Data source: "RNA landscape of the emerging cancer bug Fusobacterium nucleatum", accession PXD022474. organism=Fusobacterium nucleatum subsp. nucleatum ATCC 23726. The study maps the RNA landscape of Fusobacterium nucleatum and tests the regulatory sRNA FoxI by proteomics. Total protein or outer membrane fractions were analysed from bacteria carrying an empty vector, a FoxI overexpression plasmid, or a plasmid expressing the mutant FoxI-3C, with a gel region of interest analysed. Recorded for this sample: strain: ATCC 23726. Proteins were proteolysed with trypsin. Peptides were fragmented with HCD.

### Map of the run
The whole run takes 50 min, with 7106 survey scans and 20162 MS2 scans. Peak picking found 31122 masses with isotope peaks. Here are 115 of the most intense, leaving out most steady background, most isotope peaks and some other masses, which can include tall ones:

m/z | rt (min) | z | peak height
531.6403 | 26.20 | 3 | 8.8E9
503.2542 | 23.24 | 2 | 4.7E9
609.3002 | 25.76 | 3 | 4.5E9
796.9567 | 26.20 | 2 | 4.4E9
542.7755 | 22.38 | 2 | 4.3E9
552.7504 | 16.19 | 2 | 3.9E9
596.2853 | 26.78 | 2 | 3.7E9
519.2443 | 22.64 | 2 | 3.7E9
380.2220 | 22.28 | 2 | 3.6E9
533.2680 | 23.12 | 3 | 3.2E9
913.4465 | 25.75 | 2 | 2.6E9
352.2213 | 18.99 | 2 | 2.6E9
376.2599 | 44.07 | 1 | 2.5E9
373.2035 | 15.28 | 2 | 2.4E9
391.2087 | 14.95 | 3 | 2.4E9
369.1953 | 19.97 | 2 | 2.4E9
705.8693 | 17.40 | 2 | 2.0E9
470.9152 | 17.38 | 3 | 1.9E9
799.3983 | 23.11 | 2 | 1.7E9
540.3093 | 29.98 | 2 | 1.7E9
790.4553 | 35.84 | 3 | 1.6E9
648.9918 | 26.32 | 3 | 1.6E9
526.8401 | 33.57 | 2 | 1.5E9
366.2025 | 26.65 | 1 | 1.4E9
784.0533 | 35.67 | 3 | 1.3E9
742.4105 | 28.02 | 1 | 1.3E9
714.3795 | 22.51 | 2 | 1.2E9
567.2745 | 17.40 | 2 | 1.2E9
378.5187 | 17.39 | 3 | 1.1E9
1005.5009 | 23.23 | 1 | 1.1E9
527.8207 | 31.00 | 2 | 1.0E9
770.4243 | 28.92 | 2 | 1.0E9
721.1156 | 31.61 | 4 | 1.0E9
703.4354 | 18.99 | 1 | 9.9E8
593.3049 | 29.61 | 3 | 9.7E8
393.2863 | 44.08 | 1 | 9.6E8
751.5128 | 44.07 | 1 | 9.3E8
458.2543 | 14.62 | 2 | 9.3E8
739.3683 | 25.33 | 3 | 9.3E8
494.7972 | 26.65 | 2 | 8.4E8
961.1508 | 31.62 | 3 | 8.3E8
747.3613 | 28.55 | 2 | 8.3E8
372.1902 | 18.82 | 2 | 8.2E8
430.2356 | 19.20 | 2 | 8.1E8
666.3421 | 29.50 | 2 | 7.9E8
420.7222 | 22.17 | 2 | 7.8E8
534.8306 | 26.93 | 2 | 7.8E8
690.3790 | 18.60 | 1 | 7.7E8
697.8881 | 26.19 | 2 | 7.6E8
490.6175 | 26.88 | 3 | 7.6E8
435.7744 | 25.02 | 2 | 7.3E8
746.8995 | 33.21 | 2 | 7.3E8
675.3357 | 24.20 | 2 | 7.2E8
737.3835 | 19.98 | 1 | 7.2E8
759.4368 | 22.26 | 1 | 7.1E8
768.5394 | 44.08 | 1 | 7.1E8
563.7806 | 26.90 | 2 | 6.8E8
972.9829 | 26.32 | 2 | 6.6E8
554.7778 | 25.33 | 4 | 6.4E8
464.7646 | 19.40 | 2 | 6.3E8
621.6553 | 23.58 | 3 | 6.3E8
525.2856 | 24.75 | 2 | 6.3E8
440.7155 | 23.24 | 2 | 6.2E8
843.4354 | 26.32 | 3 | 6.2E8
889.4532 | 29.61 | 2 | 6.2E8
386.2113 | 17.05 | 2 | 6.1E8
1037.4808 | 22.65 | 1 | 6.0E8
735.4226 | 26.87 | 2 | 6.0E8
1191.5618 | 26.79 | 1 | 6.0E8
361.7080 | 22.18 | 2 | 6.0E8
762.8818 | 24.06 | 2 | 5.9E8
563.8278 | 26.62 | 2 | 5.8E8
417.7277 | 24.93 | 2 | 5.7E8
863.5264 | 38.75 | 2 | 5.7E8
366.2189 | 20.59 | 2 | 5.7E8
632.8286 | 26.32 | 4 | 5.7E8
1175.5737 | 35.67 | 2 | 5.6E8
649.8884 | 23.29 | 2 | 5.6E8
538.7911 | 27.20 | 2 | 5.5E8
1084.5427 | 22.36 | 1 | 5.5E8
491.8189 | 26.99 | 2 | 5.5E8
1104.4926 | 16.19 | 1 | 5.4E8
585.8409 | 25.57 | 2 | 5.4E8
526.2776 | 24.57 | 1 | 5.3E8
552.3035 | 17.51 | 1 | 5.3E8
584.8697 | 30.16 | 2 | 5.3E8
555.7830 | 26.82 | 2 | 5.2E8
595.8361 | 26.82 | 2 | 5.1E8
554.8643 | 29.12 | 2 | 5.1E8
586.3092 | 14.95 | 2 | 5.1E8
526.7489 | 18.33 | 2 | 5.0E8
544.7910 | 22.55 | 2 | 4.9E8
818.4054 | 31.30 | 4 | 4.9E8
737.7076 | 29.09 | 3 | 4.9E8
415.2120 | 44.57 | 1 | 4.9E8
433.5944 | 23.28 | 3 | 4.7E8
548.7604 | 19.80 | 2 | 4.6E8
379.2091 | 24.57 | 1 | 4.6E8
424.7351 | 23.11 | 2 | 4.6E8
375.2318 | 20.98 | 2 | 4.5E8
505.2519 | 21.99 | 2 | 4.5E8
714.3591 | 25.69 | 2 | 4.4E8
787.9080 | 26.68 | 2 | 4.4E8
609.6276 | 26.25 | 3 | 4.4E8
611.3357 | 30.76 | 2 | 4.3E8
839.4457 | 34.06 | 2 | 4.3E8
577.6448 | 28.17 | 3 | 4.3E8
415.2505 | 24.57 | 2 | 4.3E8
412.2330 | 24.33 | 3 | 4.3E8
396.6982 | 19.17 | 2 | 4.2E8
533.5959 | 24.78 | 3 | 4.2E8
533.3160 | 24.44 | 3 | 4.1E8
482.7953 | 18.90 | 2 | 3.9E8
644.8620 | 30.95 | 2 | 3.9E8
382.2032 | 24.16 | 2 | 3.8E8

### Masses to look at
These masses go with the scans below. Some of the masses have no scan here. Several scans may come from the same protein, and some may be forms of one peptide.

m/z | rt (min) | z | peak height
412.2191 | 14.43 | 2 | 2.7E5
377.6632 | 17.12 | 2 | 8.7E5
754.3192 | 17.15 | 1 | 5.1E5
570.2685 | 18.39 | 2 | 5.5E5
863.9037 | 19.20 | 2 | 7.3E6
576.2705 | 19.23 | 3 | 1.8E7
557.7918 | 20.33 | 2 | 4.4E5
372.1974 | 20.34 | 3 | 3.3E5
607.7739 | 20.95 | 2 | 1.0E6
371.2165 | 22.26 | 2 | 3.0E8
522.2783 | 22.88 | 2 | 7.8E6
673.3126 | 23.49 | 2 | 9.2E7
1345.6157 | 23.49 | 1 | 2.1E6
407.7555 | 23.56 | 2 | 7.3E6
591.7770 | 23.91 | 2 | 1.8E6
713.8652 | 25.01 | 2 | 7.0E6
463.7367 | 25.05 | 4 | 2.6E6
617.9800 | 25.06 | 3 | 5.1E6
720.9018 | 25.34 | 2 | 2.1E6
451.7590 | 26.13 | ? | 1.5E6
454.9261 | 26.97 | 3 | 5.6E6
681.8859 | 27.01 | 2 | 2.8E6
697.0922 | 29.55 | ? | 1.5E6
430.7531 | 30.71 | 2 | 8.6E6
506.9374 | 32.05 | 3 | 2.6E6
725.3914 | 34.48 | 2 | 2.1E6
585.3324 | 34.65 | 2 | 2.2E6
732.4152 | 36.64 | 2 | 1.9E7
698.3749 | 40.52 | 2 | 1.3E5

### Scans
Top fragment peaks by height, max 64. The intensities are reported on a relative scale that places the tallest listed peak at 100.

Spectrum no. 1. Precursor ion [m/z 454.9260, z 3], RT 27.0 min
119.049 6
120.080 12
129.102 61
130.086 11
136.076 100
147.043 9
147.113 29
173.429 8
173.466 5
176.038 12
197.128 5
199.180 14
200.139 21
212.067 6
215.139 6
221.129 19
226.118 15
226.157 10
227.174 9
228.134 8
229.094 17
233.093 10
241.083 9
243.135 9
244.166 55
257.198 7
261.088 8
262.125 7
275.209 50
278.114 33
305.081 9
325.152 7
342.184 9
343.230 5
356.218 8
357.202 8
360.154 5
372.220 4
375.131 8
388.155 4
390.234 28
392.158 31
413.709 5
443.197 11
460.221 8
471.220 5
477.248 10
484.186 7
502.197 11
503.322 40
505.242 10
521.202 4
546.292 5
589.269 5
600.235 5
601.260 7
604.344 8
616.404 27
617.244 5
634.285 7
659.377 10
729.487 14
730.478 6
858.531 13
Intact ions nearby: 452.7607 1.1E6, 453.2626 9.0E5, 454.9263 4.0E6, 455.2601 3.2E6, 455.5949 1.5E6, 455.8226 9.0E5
First choice: YNNIEIIIDKK
ID confidence: secure, 99%
From: Lipid-A-disaccharide synthase (lpxB, D5RAK6)
Assignments:
mz,ion
129.102,y1-H2O
130.086,y1-NH3
136.076,Imm-Y
147.113,y1
199.180,internal II-CO
200.139,internal NI-CO
215.139,internal IE-CO
227.174,internal II
228.134,internal NI
229.094,internal NN
243.135,internal IE
257.198,y2-H2O
261.088,b2-NH3
275.209,y2
278.114,b2
356.218,internal IEI
375.131,b3-NH3
390.234,y3
392.158,b3
471.220,internal NNIE
477.248,a4
503.322,y4
505.242,b4
616.404,y5
634.285,b5
729.487,y6
858.531,y7

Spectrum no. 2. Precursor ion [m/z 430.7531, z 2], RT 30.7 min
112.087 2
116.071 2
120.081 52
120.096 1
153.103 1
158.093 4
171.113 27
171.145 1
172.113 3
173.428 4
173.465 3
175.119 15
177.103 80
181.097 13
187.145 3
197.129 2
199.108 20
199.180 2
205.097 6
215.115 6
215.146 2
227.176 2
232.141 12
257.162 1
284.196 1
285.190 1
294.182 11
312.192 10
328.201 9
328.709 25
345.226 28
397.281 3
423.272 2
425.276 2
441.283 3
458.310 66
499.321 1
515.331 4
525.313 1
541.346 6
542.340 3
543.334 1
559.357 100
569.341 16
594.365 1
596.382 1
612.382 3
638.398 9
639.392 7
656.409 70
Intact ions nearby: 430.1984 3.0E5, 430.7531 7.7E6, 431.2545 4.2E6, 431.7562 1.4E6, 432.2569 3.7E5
First choice: GFPTLLGR
ID confidence: secure, 99%
From: FAD dependent oxidoreductase (fixC, D5REM2)
Assignments:
mz,ion
112.087,Imm-R-NH3
120.081,Imm-F
158.093,y1-NH3
171.113,internal LG
175.119,y1
177.103,a2
181.097,internal PT-H2O
199.108,internal PT
199.180,internal LL-CO
205.097,b2
215.115,y2-NH3
227.176,internal LL
232.141,y2
284.196,internal LLG
294.182,internal PTL-H2O
312.192,internal PTL
328.201,y3-NH3
328.709,y6(2+)
345.226,y3
425.276,internal PTLL
441.283,y4-NH3
458.310,y4
541.346,y5-H2O
559.357,y5
638.398,y6-H2O
656.409,y6

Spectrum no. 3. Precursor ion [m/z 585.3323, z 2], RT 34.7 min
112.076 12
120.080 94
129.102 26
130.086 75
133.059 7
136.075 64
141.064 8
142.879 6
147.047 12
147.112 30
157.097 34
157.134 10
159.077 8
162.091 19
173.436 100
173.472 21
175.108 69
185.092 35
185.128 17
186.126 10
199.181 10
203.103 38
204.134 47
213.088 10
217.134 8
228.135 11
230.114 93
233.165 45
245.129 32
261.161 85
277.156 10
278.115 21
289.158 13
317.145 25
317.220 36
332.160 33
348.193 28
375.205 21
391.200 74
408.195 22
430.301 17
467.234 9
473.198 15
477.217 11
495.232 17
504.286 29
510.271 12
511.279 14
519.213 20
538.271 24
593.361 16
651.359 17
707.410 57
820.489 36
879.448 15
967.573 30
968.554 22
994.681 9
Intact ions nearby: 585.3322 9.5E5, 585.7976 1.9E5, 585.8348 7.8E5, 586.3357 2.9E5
First choice: TTFINYLIGK
ID confidence: secure, 99%
From: Lipid-A-disaccharide synthase (lpxB, D5RAK6)
Assignments:
mz,ion
120.080,Imm-F
129.102,y1-H2O
130.086,y1-NH3
136.075,Imm-Y
147.112,y1
175.108,a2
185.092,b2-H2O
203.103,b2
204.134,y2
317.220,y3
332.160,b3-H2O
375.205,internal FIN
391.200,internal INY
430.301,y4
593.361,y5
707.410,y6
820.489,y7
967.573,y8

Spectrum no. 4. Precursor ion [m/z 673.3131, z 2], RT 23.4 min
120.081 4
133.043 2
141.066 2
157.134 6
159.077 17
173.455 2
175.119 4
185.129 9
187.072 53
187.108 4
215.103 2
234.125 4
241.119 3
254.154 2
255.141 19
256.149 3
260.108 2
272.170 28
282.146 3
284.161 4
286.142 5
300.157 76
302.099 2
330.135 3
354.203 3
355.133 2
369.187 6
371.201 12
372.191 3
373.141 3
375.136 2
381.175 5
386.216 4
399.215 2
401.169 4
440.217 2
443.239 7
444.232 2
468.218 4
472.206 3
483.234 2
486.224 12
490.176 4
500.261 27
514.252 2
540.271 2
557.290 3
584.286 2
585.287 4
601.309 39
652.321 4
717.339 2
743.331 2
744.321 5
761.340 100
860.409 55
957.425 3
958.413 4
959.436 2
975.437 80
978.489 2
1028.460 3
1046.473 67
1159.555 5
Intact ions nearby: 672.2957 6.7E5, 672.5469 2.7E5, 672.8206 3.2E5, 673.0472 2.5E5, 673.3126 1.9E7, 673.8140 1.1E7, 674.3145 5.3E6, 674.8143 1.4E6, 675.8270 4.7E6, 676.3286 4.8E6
First choice: DALADVC(+57.02)TGGNPR
ID confidence: secure, 99%
From: Lactaldehyde reductase domain protein (dhaT, D5RDY5)
Assignments:
mz,ion
133.043,Imm-C(cam)
157.134,internal AL-CO
159.077,a2
175.119,y1
185.129,internal AL
187.072,b2
187.108,internal DV-CO
215.103,internal DV
260.108,internal VC(+57.02)
272.170,y2
282.146,b3-H2O
286.142,internal ADV
300.157,b3
369.187,y3-NH3
375.136,internal DVC(+57.02)
381.175,y7(2+)
386.216,y3
443.239,y4
483.234,y5-NH3
486.224,b5
500.261,y5
584.286,y6-NH3
585.287,b6
601.309,y6
743.331,y7-H2O
744.321,y7-NH3
761.340,y7
860.409,y8
957.425,y9-H2O
958.413,y9-NH3
975.437,y9
1028.460,y10-H2O
1046.473,y10
1159.555,y11

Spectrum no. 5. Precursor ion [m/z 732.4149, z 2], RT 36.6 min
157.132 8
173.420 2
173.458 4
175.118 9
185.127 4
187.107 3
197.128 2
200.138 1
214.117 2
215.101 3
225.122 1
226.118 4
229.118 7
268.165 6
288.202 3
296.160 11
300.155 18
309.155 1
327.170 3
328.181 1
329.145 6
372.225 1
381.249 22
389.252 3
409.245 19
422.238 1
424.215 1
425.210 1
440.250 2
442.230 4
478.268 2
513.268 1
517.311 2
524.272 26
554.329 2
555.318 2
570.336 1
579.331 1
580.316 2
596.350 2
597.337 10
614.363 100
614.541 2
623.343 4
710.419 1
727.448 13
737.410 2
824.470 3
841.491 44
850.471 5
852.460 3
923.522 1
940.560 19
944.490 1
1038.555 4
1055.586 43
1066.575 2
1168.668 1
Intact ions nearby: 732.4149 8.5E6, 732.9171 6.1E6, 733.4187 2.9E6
First choice: (-17.03)-QLAIDVNIPQTLR
ID confidence: secure, 99%
From: Lactaldehyde reductase domain protein (dhaT, D5RDY5)
Assignments:
mz,ion
157.132,internal LA-CO
175.118,y1
185.127,internal LA
187.107,internal DV-CO
197.128,a2
214.117,internal VN
215.101,internal DV
225.122,b2
226.118,internal PQ
229.118,internal ID
268.165,a3
288.202,y2
296.160,b3
300.155,internal AID
309.155,internal PQT-H2O
327.170,internal PQT
329.145,internal DVN
372.225,y3-NH3
381.249,a4
389.252,y3
409.245,b4
440.250,internal IPQT
442.230,internal IDVN
517.311,y4
524.272,b5
596.350,y5-H2O
597.337,y5-NH3
614.363,y5
623.343,b6
710.419,y6-NH3
727.448,y6
824.470,y7-NH3
841.491,y7
850.471,b8
940.560,y8
1038.555,y9-NH3
1055.586,y9
1168.668,y10

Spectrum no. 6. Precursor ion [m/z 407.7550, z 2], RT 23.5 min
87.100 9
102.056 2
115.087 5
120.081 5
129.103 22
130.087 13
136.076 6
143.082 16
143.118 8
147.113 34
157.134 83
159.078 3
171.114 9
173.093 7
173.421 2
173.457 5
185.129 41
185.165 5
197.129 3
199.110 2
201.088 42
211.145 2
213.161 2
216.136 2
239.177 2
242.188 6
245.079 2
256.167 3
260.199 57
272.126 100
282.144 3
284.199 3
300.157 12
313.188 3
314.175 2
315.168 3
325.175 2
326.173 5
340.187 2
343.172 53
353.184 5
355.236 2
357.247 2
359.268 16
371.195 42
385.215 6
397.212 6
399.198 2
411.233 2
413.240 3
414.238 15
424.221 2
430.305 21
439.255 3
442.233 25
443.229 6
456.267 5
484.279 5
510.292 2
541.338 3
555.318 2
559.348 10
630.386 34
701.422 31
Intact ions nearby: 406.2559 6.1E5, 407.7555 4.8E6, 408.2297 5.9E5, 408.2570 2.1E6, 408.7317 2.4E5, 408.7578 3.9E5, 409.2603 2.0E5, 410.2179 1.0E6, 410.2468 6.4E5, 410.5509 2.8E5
First choice: LAAEAVIK
ID confidence: secure, 99%
From: FAD dependent oxidoreductase (fixC, D5REM2)
Assignments:
mz,ion
102.056,Imm-E
115.087,internal AA-CO
129.103,y1-H2O
130.087,y1-NH3
143.082,internal AA
143.118,internal AV-CO
147.113,y1
157.134,a2
171.114,internal AV
173.093,internal AE-CO
185.129,b2
185.165,internal VI-CO
201.088,internal AE
213.161,internal VI
242.188,y2-H2O
256.167,b3
260.199,y2
272.126,internal AAE
282.144,internal EAV-H2O
284.199,internal AVI
300.157,internal EAV
359.268,y3
371.195,internal AEAV
385.215,b4
413.240,internal EAVI
430.305,y4
541.338,y5-H2O
555.318,b6
559.348,y5
630.386,y6
701.422,y7

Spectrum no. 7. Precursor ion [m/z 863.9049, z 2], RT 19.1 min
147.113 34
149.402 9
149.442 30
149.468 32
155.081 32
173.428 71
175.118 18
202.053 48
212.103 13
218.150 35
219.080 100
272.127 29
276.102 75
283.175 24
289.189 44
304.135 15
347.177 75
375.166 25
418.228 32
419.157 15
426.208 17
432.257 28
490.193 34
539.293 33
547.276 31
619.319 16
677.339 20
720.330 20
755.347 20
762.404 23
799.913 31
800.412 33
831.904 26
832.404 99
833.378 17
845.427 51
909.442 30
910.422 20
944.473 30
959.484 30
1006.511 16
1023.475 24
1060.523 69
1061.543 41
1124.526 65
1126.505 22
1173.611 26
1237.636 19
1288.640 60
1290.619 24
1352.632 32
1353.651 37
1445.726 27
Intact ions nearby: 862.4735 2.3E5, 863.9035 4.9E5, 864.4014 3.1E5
First choice: AM(+15.99)GVDITNM(+15.99)SKEEAAK
ID confidence: secure, 99%
From: Lactaldehyde reductase domain protein (dhaT, D5RDY5)
Assignments:
mz,ion
147.113,y1
155.081,b2-CH4SO
212.103,b3-CH4SO
218.150,y2
219.080,b2
272.127,internal GVD
276.102,b3
289.189,y3
304.135,internal M(+15.99)GV
347.177,a4
375.166,b4
418.228,y4
419.157,internal M(+15.99)GVD
490.193,b5
547.276,y5
619.319,y11(2+)
762.404,y7
831.904,prec-CH4SO(2+)
909.442,y8
959.484,y9-CH4SO
1023.475,y9
1060.523,y10-CH4SO
1124.526,y10
1173.611,y11-CH4SO
1288.640,y12-CH4SO
1352.632,y12

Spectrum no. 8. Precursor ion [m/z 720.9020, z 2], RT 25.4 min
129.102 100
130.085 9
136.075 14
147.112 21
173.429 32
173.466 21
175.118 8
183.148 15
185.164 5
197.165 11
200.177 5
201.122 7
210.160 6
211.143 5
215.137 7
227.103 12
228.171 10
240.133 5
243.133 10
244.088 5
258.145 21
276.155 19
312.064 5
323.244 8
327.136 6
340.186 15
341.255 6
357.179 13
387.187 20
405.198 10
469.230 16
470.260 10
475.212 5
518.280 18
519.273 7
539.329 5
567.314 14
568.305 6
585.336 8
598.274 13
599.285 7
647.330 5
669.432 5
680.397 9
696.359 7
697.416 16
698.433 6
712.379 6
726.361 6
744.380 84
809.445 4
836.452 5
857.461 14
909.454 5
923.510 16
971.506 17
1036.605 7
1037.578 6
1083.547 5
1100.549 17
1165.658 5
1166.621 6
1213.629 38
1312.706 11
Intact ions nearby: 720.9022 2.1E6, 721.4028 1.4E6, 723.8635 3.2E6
First choice: KVLENLPEIEEK
ID confidence: secure, 99%
From: Lipid-A-disaccharide synthase (lpxB, D5RAK6)
Assignments:
mz,ion
129.102,y1-H2O
130.085,y1-NH3
147.112,y1
200.177,a2
210.160,b2-H2O
211.143,b2-NH3
215.137,internal LE-CO
227.103,internal PE
228.171,b2
243.133,internal LE
258.145,y2-H2O
276.155,y2
323.244,b3-H2O
340.186,internal LPE
341.255,b3
357.179,internal LEN
387.187,y3-H2O
405.198,y3
469.230,internal PEIE
470.260,internal LENL
518.280,y4
567.314,b5-NH3
598.274,internal PEIEE
647.330,y5
669.432,a6
680.397,b6-NH3
697.416,b6
712.379,prec-NH3(2+)
726.361,y6-H2O
744.380,y6
857.461,y7
923.510,b8
971.506,y8
1036.605,b9
1100.549,y9
1165.658,b10
1213.629,y10
1312.706,y11

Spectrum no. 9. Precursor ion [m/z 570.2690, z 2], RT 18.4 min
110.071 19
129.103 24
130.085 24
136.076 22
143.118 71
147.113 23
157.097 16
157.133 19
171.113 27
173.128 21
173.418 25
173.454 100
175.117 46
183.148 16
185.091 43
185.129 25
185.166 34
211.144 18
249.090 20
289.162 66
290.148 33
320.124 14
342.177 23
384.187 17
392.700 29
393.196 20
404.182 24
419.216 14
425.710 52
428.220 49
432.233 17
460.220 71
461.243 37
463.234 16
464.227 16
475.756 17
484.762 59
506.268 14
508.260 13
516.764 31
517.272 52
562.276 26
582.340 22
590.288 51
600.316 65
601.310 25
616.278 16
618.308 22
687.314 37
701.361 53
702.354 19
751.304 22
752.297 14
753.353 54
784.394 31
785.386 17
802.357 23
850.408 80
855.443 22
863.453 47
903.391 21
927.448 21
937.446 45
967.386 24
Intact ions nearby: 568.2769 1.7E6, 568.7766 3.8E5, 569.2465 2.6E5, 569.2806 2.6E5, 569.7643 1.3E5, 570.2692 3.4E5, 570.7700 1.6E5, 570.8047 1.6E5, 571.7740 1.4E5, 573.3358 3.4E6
First choice: TTSPYEATNR
ID confidence: secure, 99%
From: RNA polymerase sigma factor SigA (rpoD, D5RBS4)
Assignments:
mz,ion
136.076,Imm-Y
175.117,y1
185.091,b2-H2O
289.162,y2
425.710,y7(2+)
460.220,y8-H2O(2+)
461.243,y4
590.288,y5
753.353,y6
850.408,y7
937.446,y8

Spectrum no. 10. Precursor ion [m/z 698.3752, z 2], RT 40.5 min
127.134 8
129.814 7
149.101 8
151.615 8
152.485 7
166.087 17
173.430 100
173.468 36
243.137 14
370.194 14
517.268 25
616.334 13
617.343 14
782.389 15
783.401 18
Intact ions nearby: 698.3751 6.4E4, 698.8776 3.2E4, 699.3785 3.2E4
First choice: (+42.01)-LVDFVTTVLEAF
ID confidence: uncertain, 40%
Alternatives: something else (uncertain, 60%)
From: FAD dependent oxidoreductase (fixC, D5REM2), if the peptide is right
Assignments:
mz,ion
166.087,y1
370.194,b3
517.268,b4
616.334,b5

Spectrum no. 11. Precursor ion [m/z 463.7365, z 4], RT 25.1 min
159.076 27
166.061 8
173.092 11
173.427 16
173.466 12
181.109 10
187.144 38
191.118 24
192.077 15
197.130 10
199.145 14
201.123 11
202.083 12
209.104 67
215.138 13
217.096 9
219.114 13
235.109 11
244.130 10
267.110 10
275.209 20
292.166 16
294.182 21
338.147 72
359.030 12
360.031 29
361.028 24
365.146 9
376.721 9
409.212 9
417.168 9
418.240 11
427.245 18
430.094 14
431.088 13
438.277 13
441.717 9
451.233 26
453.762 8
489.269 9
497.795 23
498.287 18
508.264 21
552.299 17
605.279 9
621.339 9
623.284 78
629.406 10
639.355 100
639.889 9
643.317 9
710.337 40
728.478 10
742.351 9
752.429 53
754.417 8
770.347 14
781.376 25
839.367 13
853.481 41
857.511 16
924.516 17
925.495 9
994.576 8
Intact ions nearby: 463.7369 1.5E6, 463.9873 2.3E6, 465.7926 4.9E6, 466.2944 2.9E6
First choice: AHEIGDFSAATLSNYKK
ID confidence: secure, 99%
From: FAD dependent oxidoreductase (fixC, D5REM2)
Assignments:
mz,ion
159.076,internal SA
173.092,internal AT
181.109,a2
201.123,internal LS
202.083,internal SN
209.104,b2
217.096,internal FS-H2O
235.109,internal FS
244.130,internal AAT
267.110,internal HE
275.209,y2
292.166,internal YK
338.147,b3
365.146,internal SNY
376.721,y6(2+)
418.240,y7-H2O(2+)
427.245,y7(2+)
438.277,y3
451.233,b4
453.762,y8-H2O(2+)
489.269,y9-H2O(2+)
498.287,y9(2+)
508.264,b5
605.279,b6-H2O
621.339,y5-H2O
623.284,b6
639.355,y5
742.351,a7
752.429,y6
770.347,b7
839.367,b8-H2O
853.481,y7
924.516,y8

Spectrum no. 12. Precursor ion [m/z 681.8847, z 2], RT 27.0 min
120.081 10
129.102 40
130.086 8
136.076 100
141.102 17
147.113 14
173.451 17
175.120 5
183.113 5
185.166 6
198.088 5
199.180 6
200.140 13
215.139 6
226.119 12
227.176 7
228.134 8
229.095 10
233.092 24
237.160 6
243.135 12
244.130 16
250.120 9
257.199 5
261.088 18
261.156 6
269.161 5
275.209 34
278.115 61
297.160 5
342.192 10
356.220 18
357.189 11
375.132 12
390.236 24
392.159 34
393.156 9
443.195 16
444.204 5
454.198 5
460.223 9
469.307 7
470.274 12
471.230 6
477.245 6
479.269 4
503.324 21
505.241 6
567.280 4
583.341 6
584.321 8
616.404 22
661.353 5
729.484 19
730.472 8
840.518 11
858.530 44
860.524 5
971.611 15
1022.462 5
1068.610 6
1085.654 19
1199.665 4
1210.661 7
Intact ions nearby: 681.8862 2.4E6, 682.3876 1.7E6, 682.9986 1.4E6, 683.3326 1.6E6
Same neutral mass as scan 1, in a different charge state and at about the same time. Shared peaks include scan 1's b4, y1, y2, y3, y4, y5, y6 and y7.
First choice: YNNIEIIIDKK
ID confidence: secure, 99%
From: Lipid-A-disaccharide synthase (lpxB, D5RAK6)
Assignments:
mz,ion
129.102,y1-H2O
130.086,y1-NH3
136.076,Imm-Y
147.113,y1
199.180,internal II-CO
200.140,internal NI-CO
215.139,internal IE-CO
227.176,internal II
228.134,internal NI
229.095,internal NN
243.135,internal IE
244.130,internal DK
250.120,a2
257.199,y2-H2O
261.088,b2-NH3
275.209,y2
278.115,b2
356.220,internal IEI
375.132,b3-NH3
390.236,y3
392.159,b3
477.245,a4
503.324,y4
505.241,b4
616.404,y5
729.484,y6
840.518,y7-H2O
858.530,y7
971.611,y8
1068.610,y9-NH3
1085.654,y9

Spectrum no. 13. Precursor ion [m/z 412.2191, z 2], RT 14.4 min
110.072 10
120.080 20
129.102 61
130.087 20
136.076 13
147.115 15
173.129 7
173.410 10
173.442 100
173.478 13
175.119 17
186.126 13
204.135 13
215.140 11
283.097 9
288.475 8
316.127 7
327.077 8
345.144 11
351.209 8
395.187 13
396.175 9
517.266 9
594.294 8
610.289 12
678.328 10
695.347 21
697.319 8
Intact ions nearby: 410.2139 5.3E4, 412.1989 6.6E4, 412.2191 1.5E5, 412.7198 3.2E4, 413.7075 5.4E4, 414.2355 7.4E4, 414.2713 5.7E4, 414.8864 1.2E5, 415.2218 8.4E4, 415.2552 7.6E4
First choice: KTENFGK
ID confidence: probable, 95%
From: Endonuclease GajA/Old nuclease/RecF-like AAA domain-containing protein (HMPREF0397_1965, D5RFI0)
Assignments:
mz,ion
120.080,Imm-F
130.087,y1-NH3
147.115,y1
186.126,y2-H2O
204.135,y2
345.144,internal TEN
351.209,y3
594.294,y5
678.328,y6-NH3
695.347,y6

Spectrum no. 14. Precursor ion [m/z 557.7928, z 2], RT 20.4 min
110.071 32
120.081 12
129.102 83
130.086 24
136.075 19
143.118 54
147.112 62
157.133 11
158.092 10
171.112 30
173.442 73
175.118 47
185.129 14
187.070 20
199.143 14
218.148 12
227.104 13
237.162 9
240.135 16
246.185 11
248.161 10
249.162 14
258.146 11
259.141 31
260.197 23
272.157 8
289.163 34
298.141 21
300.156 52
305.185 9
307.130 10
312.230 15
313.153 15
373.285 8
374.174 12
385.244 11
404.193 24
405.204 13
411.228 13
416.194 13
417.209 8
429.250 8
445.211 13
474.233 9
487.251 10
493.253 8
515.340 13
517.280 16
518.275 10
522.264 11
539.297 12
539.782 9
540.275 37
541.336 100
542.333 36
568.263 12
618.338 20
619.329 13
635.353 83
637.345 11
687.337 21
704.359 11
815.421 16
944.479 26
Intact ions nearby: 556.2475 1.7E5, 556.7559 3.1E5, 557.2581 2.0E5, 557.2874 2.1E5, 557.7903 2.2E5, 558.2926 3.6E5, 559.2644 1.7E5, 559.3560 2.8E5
First choice: AVEKFEYTK
ID confidence: secure, 99%
From: RNA polymerase sigma factor SigA (rpoD, D5RBS4)
Assignments:
mz,ion
120.081,Imm-F
129.102,y1-H2O
130.086,y1-NH3
136.075,Imm-Y
143.118,a2
147.112,y1
171.112,b2
248.161,y2
272.157,a3
300.156,b3
411.228,y3
522.264,y8(2+)
540.275,y4
687.337,y5
704.359,b6
815.421,y6
944.479,y7

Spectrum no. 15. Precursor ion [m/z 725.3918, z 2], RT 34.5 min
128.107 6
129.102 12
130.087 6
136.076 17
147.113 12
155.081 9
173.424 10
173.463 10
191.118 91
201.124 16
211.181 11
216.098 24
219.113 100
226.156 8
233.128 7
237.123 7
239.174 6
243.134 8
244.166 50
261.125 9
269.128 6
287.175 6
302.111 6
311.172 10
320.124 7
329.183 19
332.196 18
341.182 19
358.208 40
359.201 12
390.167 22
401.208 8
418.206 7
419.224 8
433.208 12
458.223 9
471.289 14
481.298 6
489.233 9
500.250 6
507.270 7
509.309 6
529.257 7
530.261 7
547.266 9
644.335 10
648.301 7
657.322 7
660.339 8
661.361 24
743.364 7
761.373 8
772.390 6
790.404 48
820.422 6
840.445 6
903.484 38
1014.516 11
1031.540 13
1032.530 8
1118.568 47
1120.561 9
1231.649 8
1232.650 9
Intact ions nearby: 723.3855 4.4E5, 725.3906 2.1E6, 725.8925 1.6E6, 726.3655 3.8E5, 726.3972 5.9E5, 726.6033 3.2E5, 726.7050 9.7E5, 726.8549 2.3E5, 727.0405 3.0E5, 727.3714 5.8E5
First choice: no reliable match

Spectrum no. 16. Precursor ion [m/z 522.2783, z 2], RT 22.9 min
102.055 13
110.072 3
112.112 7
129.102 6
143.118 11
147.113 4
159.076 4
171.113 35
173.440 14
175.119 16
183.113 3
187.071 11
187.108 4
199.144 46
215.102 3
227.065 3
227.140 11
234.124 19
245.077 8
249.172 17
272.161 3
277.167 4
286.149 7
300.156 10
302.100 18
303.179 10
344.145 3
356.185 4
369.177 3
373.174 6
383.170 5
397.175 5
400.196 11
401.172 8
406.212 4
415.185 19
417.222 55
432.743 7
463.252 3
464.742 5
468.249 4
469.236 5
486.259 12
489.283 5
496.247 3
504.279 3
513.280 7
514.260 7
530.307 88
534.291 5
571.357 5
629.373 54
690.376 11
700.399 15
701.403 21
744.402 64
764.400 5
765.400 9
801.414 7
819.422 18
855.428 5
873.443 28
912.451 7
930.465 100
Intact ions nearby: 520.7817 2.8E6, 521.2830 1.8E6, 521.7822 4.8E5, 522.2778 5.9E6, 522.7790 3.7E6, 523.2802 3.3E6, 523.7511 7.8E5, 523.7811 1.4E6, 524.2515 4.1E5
First choice: LGEDVINQR
ID confidence: secure, 99%
From: FAD dependent oxidoreductase (fixC, D5REM2)
Assignments:
mz,ion
102.055,Imm-E
143.118,a2
159.076,internal GE-CO
171.113,b2
175.119,y1
187.071,internal GE
187.108,internal DV-CO
215.102,internal DV
227.065,internal ED-H2O
245.077,internal ED
272.161,a3
286.149,y2-NH3
300.156,b3
302.100,internal GED
303.179,y2
344.145,internal EDV
397.175,b4-H2O
400.196,y3-NH3
415.185,b4
417.222,y3
486.259,a5
496.247,b5-H2O
513.280,prec-H2O(2+)
514.260,b5
530.307,y4
629.373,y5
744.402,y6
855.428,y7-H2O
873.443,y7
912.451,y8-H2O
930.465,y8

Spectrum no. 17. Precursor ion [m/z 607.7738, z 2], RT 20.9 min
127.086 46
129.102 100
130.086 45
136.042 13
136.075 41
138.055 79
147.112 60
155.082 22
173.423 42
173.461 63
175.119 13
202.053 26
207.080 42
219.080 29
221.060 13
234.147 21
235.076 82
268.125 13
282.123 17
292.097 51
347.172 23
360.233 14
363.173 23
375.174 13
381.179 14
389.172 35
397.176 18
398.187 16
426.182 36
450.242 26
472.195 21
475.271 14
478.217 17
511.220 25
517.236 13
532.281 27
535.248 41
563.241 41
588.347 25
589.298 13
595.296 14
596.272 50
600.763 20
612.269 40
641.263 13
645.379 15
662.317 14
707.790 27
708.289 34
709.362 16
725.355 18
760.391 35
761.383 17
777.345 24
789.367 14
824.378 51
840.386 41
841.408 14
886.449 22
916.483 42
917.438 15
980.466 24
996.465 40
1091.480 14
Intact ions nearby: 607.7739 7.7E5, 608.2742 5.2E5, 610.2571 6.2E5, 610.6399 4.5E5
Relative to scan 7, this peptide measures about 512.26 Da lighter. The peaks in common include scan 7's b2, b4 and y1. Shifted by that mass: that scan's y8 to 397.176 (y3 here), y9 to 511.220 (y4 here), y10 to 612.269 (y5 here), y12 to 840.386 (y7 here).
First choice: AM(+15.99)GVDITNM(+31.99)SK
ID confidence: probable, 90%
From: Lactaldehyde reductase domain protein (dhaT, D5RDY5)
Assignments:
mz,ion
129.102,y1-H2O
130.086,y1-NH3
147.112,y1
155.082,b2-CH4SO
219.080,b2
234.147,y2
363.173,y6(2+)
375.174,b4
397.176,y3
472.195,b5-H2O
511.220,y4
563.241,y10-H2O(2+)
612.269,y5
725.355,y6
840.386,y7
996.465,y9

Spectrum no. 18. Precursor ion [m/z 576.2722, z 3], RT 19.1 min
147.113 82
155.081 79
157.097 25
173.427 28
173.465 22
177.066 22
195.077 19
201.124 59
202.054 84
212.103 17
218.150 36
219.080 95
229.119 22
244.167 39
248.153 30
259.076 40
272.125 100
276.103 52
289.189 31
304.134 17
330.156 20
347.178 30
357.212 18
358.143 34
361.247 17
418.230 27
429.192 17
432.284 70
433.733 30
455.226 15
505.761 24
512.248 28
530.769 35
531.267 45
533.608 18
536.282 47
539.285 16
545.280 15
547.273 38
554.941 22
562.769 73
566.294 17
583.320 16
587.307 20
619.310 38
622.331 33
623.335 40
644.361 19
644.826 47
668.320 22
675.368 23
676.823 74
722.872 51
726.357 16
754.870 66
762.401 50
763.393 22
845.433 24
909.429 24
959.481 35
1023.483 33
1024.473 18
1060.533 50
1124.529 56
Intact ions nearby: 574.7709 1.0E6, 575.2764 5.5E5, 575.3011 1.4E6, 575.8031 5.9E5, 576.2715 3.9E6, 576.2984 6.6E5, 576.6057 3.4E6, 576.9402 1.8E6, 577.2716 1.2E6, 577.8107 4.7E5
The same neutral mass as scan 7, in a different charge state and at about the same time. Recurring here: scan 7's y3, y4, y5, y7, y8, y9, y10 and y11(2+).
First choice: AM(+15.99)GVDITNM(+15.99)SKEEAAK
ID confidence: secure, 99%
From: Lactaldehyde reductase domain protein (dhaT, D5RDY5)
Assignments:
mz,ion
147.113,y1
155.081,b2-CH4SO
157.097,internal GV
201.124,y2-NH3
212.103,b3-CH4SO
218.150,y2
219.080,b2
229.119,internal DI
272.125,internal GVD
276.103,b3
289.189,y3
304.134,internal M(+15.99)GV
418.230,y4
455.226,y8(2+)
512.248,y9(2+)
530.769,y10-CH4SO(2+)
531.267,y10-CH4SO(2+)+i
539.285,b6-CH4SO
547.273,y5
554.941,prec-CH4SO(3+)
562.769,y10(2+)
587.307,y11-CH4SO(2+)
619.310,y11(2+)
644.826,y12-CH4SO(2+)
675.368,y6
676.823,y12(2+)
722.872,y14-CH4SO(2+)
726.357,y13(2+)
754.870,y14(2+)
762.401,y7
845.433,y8-CH4SO
909.429,y8
959.481,y9-CH4SO
1023.483,y9
1060.533,y10-CH4SO
1124.529,y10

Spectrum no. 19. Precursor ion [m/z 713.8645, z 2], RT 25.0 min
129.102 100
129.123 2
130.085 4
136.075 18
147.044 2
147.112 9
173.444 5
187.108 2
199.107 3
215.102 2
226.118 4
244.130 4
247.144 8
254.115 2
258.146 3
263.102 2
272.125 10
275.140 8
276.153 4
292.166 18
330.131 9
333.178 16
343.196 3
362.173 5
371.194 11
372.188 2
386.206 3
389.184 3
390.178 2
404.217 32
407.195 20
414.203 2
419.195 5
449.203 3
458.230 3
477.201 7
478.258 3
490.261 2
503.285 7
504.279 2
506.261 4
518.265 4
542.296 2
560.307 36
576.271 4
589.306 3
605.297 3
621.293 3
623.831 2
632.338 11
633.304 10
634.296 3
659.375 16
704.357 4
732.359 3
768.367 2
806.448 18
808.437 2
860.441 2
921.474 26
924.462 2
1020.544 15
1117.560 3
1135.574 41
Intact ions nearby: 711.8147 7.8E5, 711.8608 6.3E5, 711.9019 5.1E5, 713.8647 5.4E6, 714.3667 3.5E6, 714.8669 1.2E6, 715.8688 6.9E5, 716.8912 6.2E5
First choice: YKDVDFVGVAGEK
ID confidence: secure, 99%
From: Lipid-A-disaccharide synthase (lpxB, D5RAK6)
Assignments:
mz,ion
129.102,y1-H2O
130.085,y1-NH3
136.075,Imm-Y
147.112,y1
187.108,internal DV-CO
215.102,internal DV
244.130,internal KD
247.144,internal FV
258.146,y2-H2O
263.102,internal DF
275.140,b2-NH3
276.153,y2
292.166,b2
330.131,internal DVD
333.178,y3
362.173,internal VDF
386.206,y4-H2O
389.184,b3-H2O
404.217,y4
407.195,b3
419.195,internal DFVG
458.230,internal KDVD
477.201,internal DVDF
503.285,y5
506.261,b4
542.296,y6-H2O
560.307,y6
621.293,b5
623.831,y12-NH3(2+)
632.338,y12(2+)
659.375,y7
768.367,b6
806.448,y8
921.474,y9
924.462,b8
1020.544,y10
1117.560,y11-H2O
1135.574,y11

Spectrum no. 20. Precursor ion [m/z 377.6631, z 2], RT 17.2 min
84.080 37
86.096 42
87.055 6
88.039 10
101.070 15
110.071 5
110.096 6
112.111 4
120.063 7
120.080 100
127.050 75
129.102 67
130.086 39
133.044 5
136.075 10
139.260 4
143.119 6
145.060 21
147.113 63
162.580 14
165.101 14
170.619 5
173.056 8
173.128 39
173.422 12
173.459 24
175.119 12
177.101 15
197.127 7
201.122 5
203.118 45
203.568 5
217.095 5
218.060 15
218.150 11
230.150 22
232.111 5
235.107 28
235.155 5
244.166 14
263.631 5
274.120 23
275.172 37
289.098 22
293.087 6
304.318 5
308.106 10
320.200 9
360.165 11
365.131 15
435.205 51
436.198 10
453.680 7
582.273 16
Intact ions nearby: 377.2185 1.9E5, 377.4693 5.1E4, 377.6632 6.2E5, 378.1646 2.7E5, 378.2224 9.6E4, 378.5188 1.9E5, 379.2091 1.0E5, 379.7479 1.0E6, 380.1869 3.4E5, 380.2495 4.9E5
First choice: GDFC(+57.02)GAK
ID confidence: probable, 85%
Alternatives: something else (outside chance, 15%)
From: FAD dependent oxidoreductase (fixC, D5REM2)
Assignments:
mz,ion
84.080,Imm-K-NH3
88.039,Imm-D
120.080,Imm-F
129.102,y1-H2O
130.086,y1-NH3
133.044,Imm-C(cam)
145.060,a2
147.113,y1
173.056,b2
201.122,y2-NH3
218.150,y2
275.172,y3
289.098,internal C(+57.02)GA
365.131,internal FC(+57.02)G
435.205,y4
582.273,y5

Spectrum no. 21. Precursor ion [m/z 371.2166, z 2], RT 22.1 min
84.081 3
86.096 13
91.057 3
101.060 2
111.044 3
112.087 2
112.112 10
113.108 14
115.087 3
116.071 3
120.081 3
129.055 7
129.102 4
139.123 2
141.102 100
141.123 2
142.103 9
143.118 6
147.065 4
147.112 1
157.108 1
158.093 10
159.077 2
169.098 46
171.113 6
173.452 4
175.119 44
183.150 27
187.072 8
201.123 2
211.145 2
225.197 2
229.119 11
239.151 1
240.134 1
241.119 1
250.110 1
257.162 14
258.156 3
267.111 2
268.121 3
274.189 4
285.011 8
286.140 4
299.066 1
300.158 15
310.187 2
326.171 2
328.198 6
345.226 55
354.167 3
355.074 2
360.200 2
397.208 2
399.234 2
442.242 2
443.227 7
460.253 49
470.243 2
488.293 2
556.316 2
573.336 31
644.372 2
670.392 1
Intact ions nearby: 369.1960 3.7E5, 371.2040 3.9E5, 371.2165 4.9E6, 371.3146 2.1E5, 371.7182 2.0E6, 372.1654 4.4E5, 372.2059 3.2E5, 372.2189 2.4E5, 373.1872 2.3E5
First choice: (+26.02)-AAIDAVR
ID confidence: probable, 90%
From: Lactaldehyde reductase domain protein (dhaT, D5RDY5)
Assignments:
mz,ion
86.096,Imm-L/I
112.087,Imm-R-NH3
141.102,a2
143.118,internal AV-CO
157.108,y1-H2O
158.093,y1-NH3
159.077,internal DA-CO
169.098,b2
171.113,internal AV
175.119,y1
187.072,internal DA
201.123,internal ID-CO
229.119,internal ID
257.162,y2-NH3
274.189,y2
286.140,internal DAV
300.158,internal AID
328.198,y3-NH3
345.226,y3
397.208,b4
442.242,y4-H2O
443.227,y4-NH3
460.253,y4
556.316,y5-NH3
573.336,y5
644.372,y6

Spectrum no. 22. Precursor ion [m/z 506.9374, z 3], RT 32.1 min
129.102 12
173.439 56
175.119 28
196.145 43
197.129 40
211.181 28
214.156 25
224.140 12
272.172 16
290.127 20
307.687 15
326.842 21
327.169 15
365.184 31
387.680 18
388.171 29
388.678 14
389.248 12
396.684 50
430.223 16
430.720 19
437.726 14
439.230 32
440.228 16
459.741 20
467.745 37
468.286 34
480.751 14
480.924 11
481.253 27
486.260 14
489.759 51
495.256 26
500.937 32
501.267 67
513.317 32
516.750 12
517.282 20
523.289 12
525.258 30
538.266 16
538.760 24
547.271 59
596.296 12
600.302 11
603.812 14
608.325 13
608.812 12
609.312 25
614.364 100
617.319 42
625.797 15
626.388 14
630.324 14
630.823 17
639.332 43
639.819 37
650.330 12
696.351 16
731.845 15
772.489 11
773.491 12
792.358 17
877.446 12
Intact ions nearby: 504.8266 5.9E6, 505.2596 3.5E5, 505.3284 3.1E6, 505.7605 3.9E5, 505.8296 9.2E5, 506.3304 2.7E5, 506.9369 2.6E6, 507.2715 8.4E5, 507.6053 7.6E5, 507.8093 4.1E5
First choice: unidentified

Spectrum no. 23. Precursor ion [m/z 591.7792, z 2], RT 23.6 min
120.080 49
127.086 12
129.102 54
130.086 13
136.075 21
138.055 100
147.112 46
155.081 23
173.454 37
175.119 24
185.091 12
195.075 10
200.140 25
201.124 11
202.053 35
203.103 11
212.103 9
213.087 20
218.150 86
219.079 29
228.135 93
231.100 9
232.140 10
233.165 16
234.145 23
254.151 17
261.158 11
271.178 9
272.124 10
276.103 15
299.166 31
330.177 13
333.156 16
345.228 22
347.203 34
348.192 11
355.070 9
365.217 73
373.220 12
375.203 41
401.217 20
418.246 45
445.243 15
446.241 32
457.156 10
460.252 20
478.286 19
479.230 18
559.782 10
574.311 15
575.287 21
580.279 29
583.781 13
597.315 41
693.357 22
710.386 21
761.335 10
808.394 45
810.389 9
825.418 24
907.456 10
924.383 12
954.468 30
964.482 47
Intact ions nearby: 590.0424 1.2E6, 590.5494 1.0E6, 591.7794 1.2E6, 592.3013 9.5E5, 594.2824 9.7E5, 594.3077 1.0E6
Against scan 17, the neutral mass is about 31.99 Da lighter. The peaks in common include that scan's b2, y1 and y2. Shifted by that mass: scan 17's y4 to 479.230, y5 to 580.279, y6 to 693.357, y7 to 808.394, y9 to 964.482.
First choice: AM(+15.99)GVDITNMSK
ID confidence: secure, 99%
From: Lactaldehyde reductase domain protein (dhaT, D5RDY5)
Assignments:
mz,ion
129.102,y1-H2O
130.086,y1-NH3
147.112,y1
155.081,b2-CH4SO
212.103,b3-CH4SO
219.079,b2
234.145,y2
276.103,b3
479.230,y4
559.782,prec-CH4SO(2+)
580.279,y5
693.357,y6
808.394,y7
907.456,y8
964.482,y9

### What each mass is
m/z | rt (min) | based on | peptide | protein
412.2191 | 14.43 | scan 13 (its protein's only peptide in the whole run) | KTENFGK | Endonuclease GajA/Old nuclease/RecF-like AAA domain-containing protein (D5RFI0) (rests on one peptide)
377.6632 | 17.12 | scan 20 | GDFC(+57.02)GAK | fixC
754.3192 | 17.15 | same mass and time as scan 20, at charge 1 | GDFC(+57.02)GAK | fixC
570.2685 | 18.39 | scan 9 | TTSPYEATNR | rpoD
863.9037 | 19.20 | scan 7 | AM(+15.99)GVDITNM(+15.99)SKEEAAK | dhaT
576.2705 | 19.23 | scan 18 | AM(+15.99)GVDITNM(+15.99)SKEEAAK | dhaT
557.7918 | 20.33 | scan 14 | AVEKFEYTK | rpoD
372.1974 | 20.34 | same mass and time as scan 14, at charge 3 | AVEKFEYTK | rpoD
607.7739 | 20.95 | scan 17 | AM(+15.99)GVDITNM(+31.99)SK | dhaT
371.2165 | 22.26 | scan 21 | (+26.02)-AAIDAVR | dhaT
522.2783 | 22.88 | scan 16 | LGEDVINQR | fixC
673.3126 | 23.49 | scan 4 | DALADVC(+57.02)TGGNPR | dhaT
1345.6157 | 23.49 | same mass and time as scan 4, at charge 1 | DALADVC(+57.02)TGGNPR | dhaT
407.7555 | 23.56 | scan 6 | LAAEAVIK | fixC
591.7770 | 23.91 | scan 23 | AM(+15.99)GVDITNMSK | dhaT
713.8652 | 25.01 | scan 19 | YKDVDFVGVAGEK | lpxB
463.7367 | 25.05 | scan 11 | AHEIGDFSAATLSNYKK | fixC
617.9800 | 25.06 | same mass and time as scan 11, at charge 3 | AHEIGDFSAATLSNYKK | fixC
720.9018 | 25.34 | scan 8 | KVLENLPEIEEK | lpxB
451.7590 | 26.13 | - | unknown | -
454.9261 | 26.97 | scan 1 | YNNIEIIIDKK | lpxB
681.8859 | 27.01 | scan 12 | YNNIEIIIDKK | lpxB
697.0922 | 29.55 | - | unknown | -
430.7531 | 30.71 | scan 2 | GFPTLLGR | fixC
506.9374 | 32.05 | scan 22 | unknown | -
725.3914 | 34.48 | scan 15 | unknown | -
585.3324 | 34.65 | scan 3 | TTFINYLIGK | lpxB
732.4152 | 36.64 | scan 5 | (-17.03)-QLAIDVNIPQTLR | dhaT
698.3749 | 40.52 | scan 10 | (+42.01)-LVDFVTTVLEAF (only a guess) | fixC, if the peptide is right

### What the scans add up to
- Scans 1, 3, 8, 12 and 19: 4 peptides of Lipid-A-disaccharide synthase (lpxB, D5RAK6). These scans cover residues 27-39, 226-236, 271-280 and 319-330 of its 356 residues.
- Scans 2, 6, 11, 16 and 20: 5 peptides of FAD dependent oxidoreductase (fixC, D5REM2). These scans cover residues 37-43, 192-200, 327-351 and 367-374 of its 431 residues. Scan 10 may belong here too.
- Scans 4, 5, 7, 17, 18, 21 and 23: 5 peptides of Lactaldehyde reductase domain protein (dhaT, D5RDY5). These scans cover residues 70-105 and 120-132 of its 147 residues.
- Scans 9 and 14: 2 peptides of RNA polymerase sigma factor SigA (rpoD, D5RBS4). These scans cover residues 220-228 and 333-342 of its 418 residues.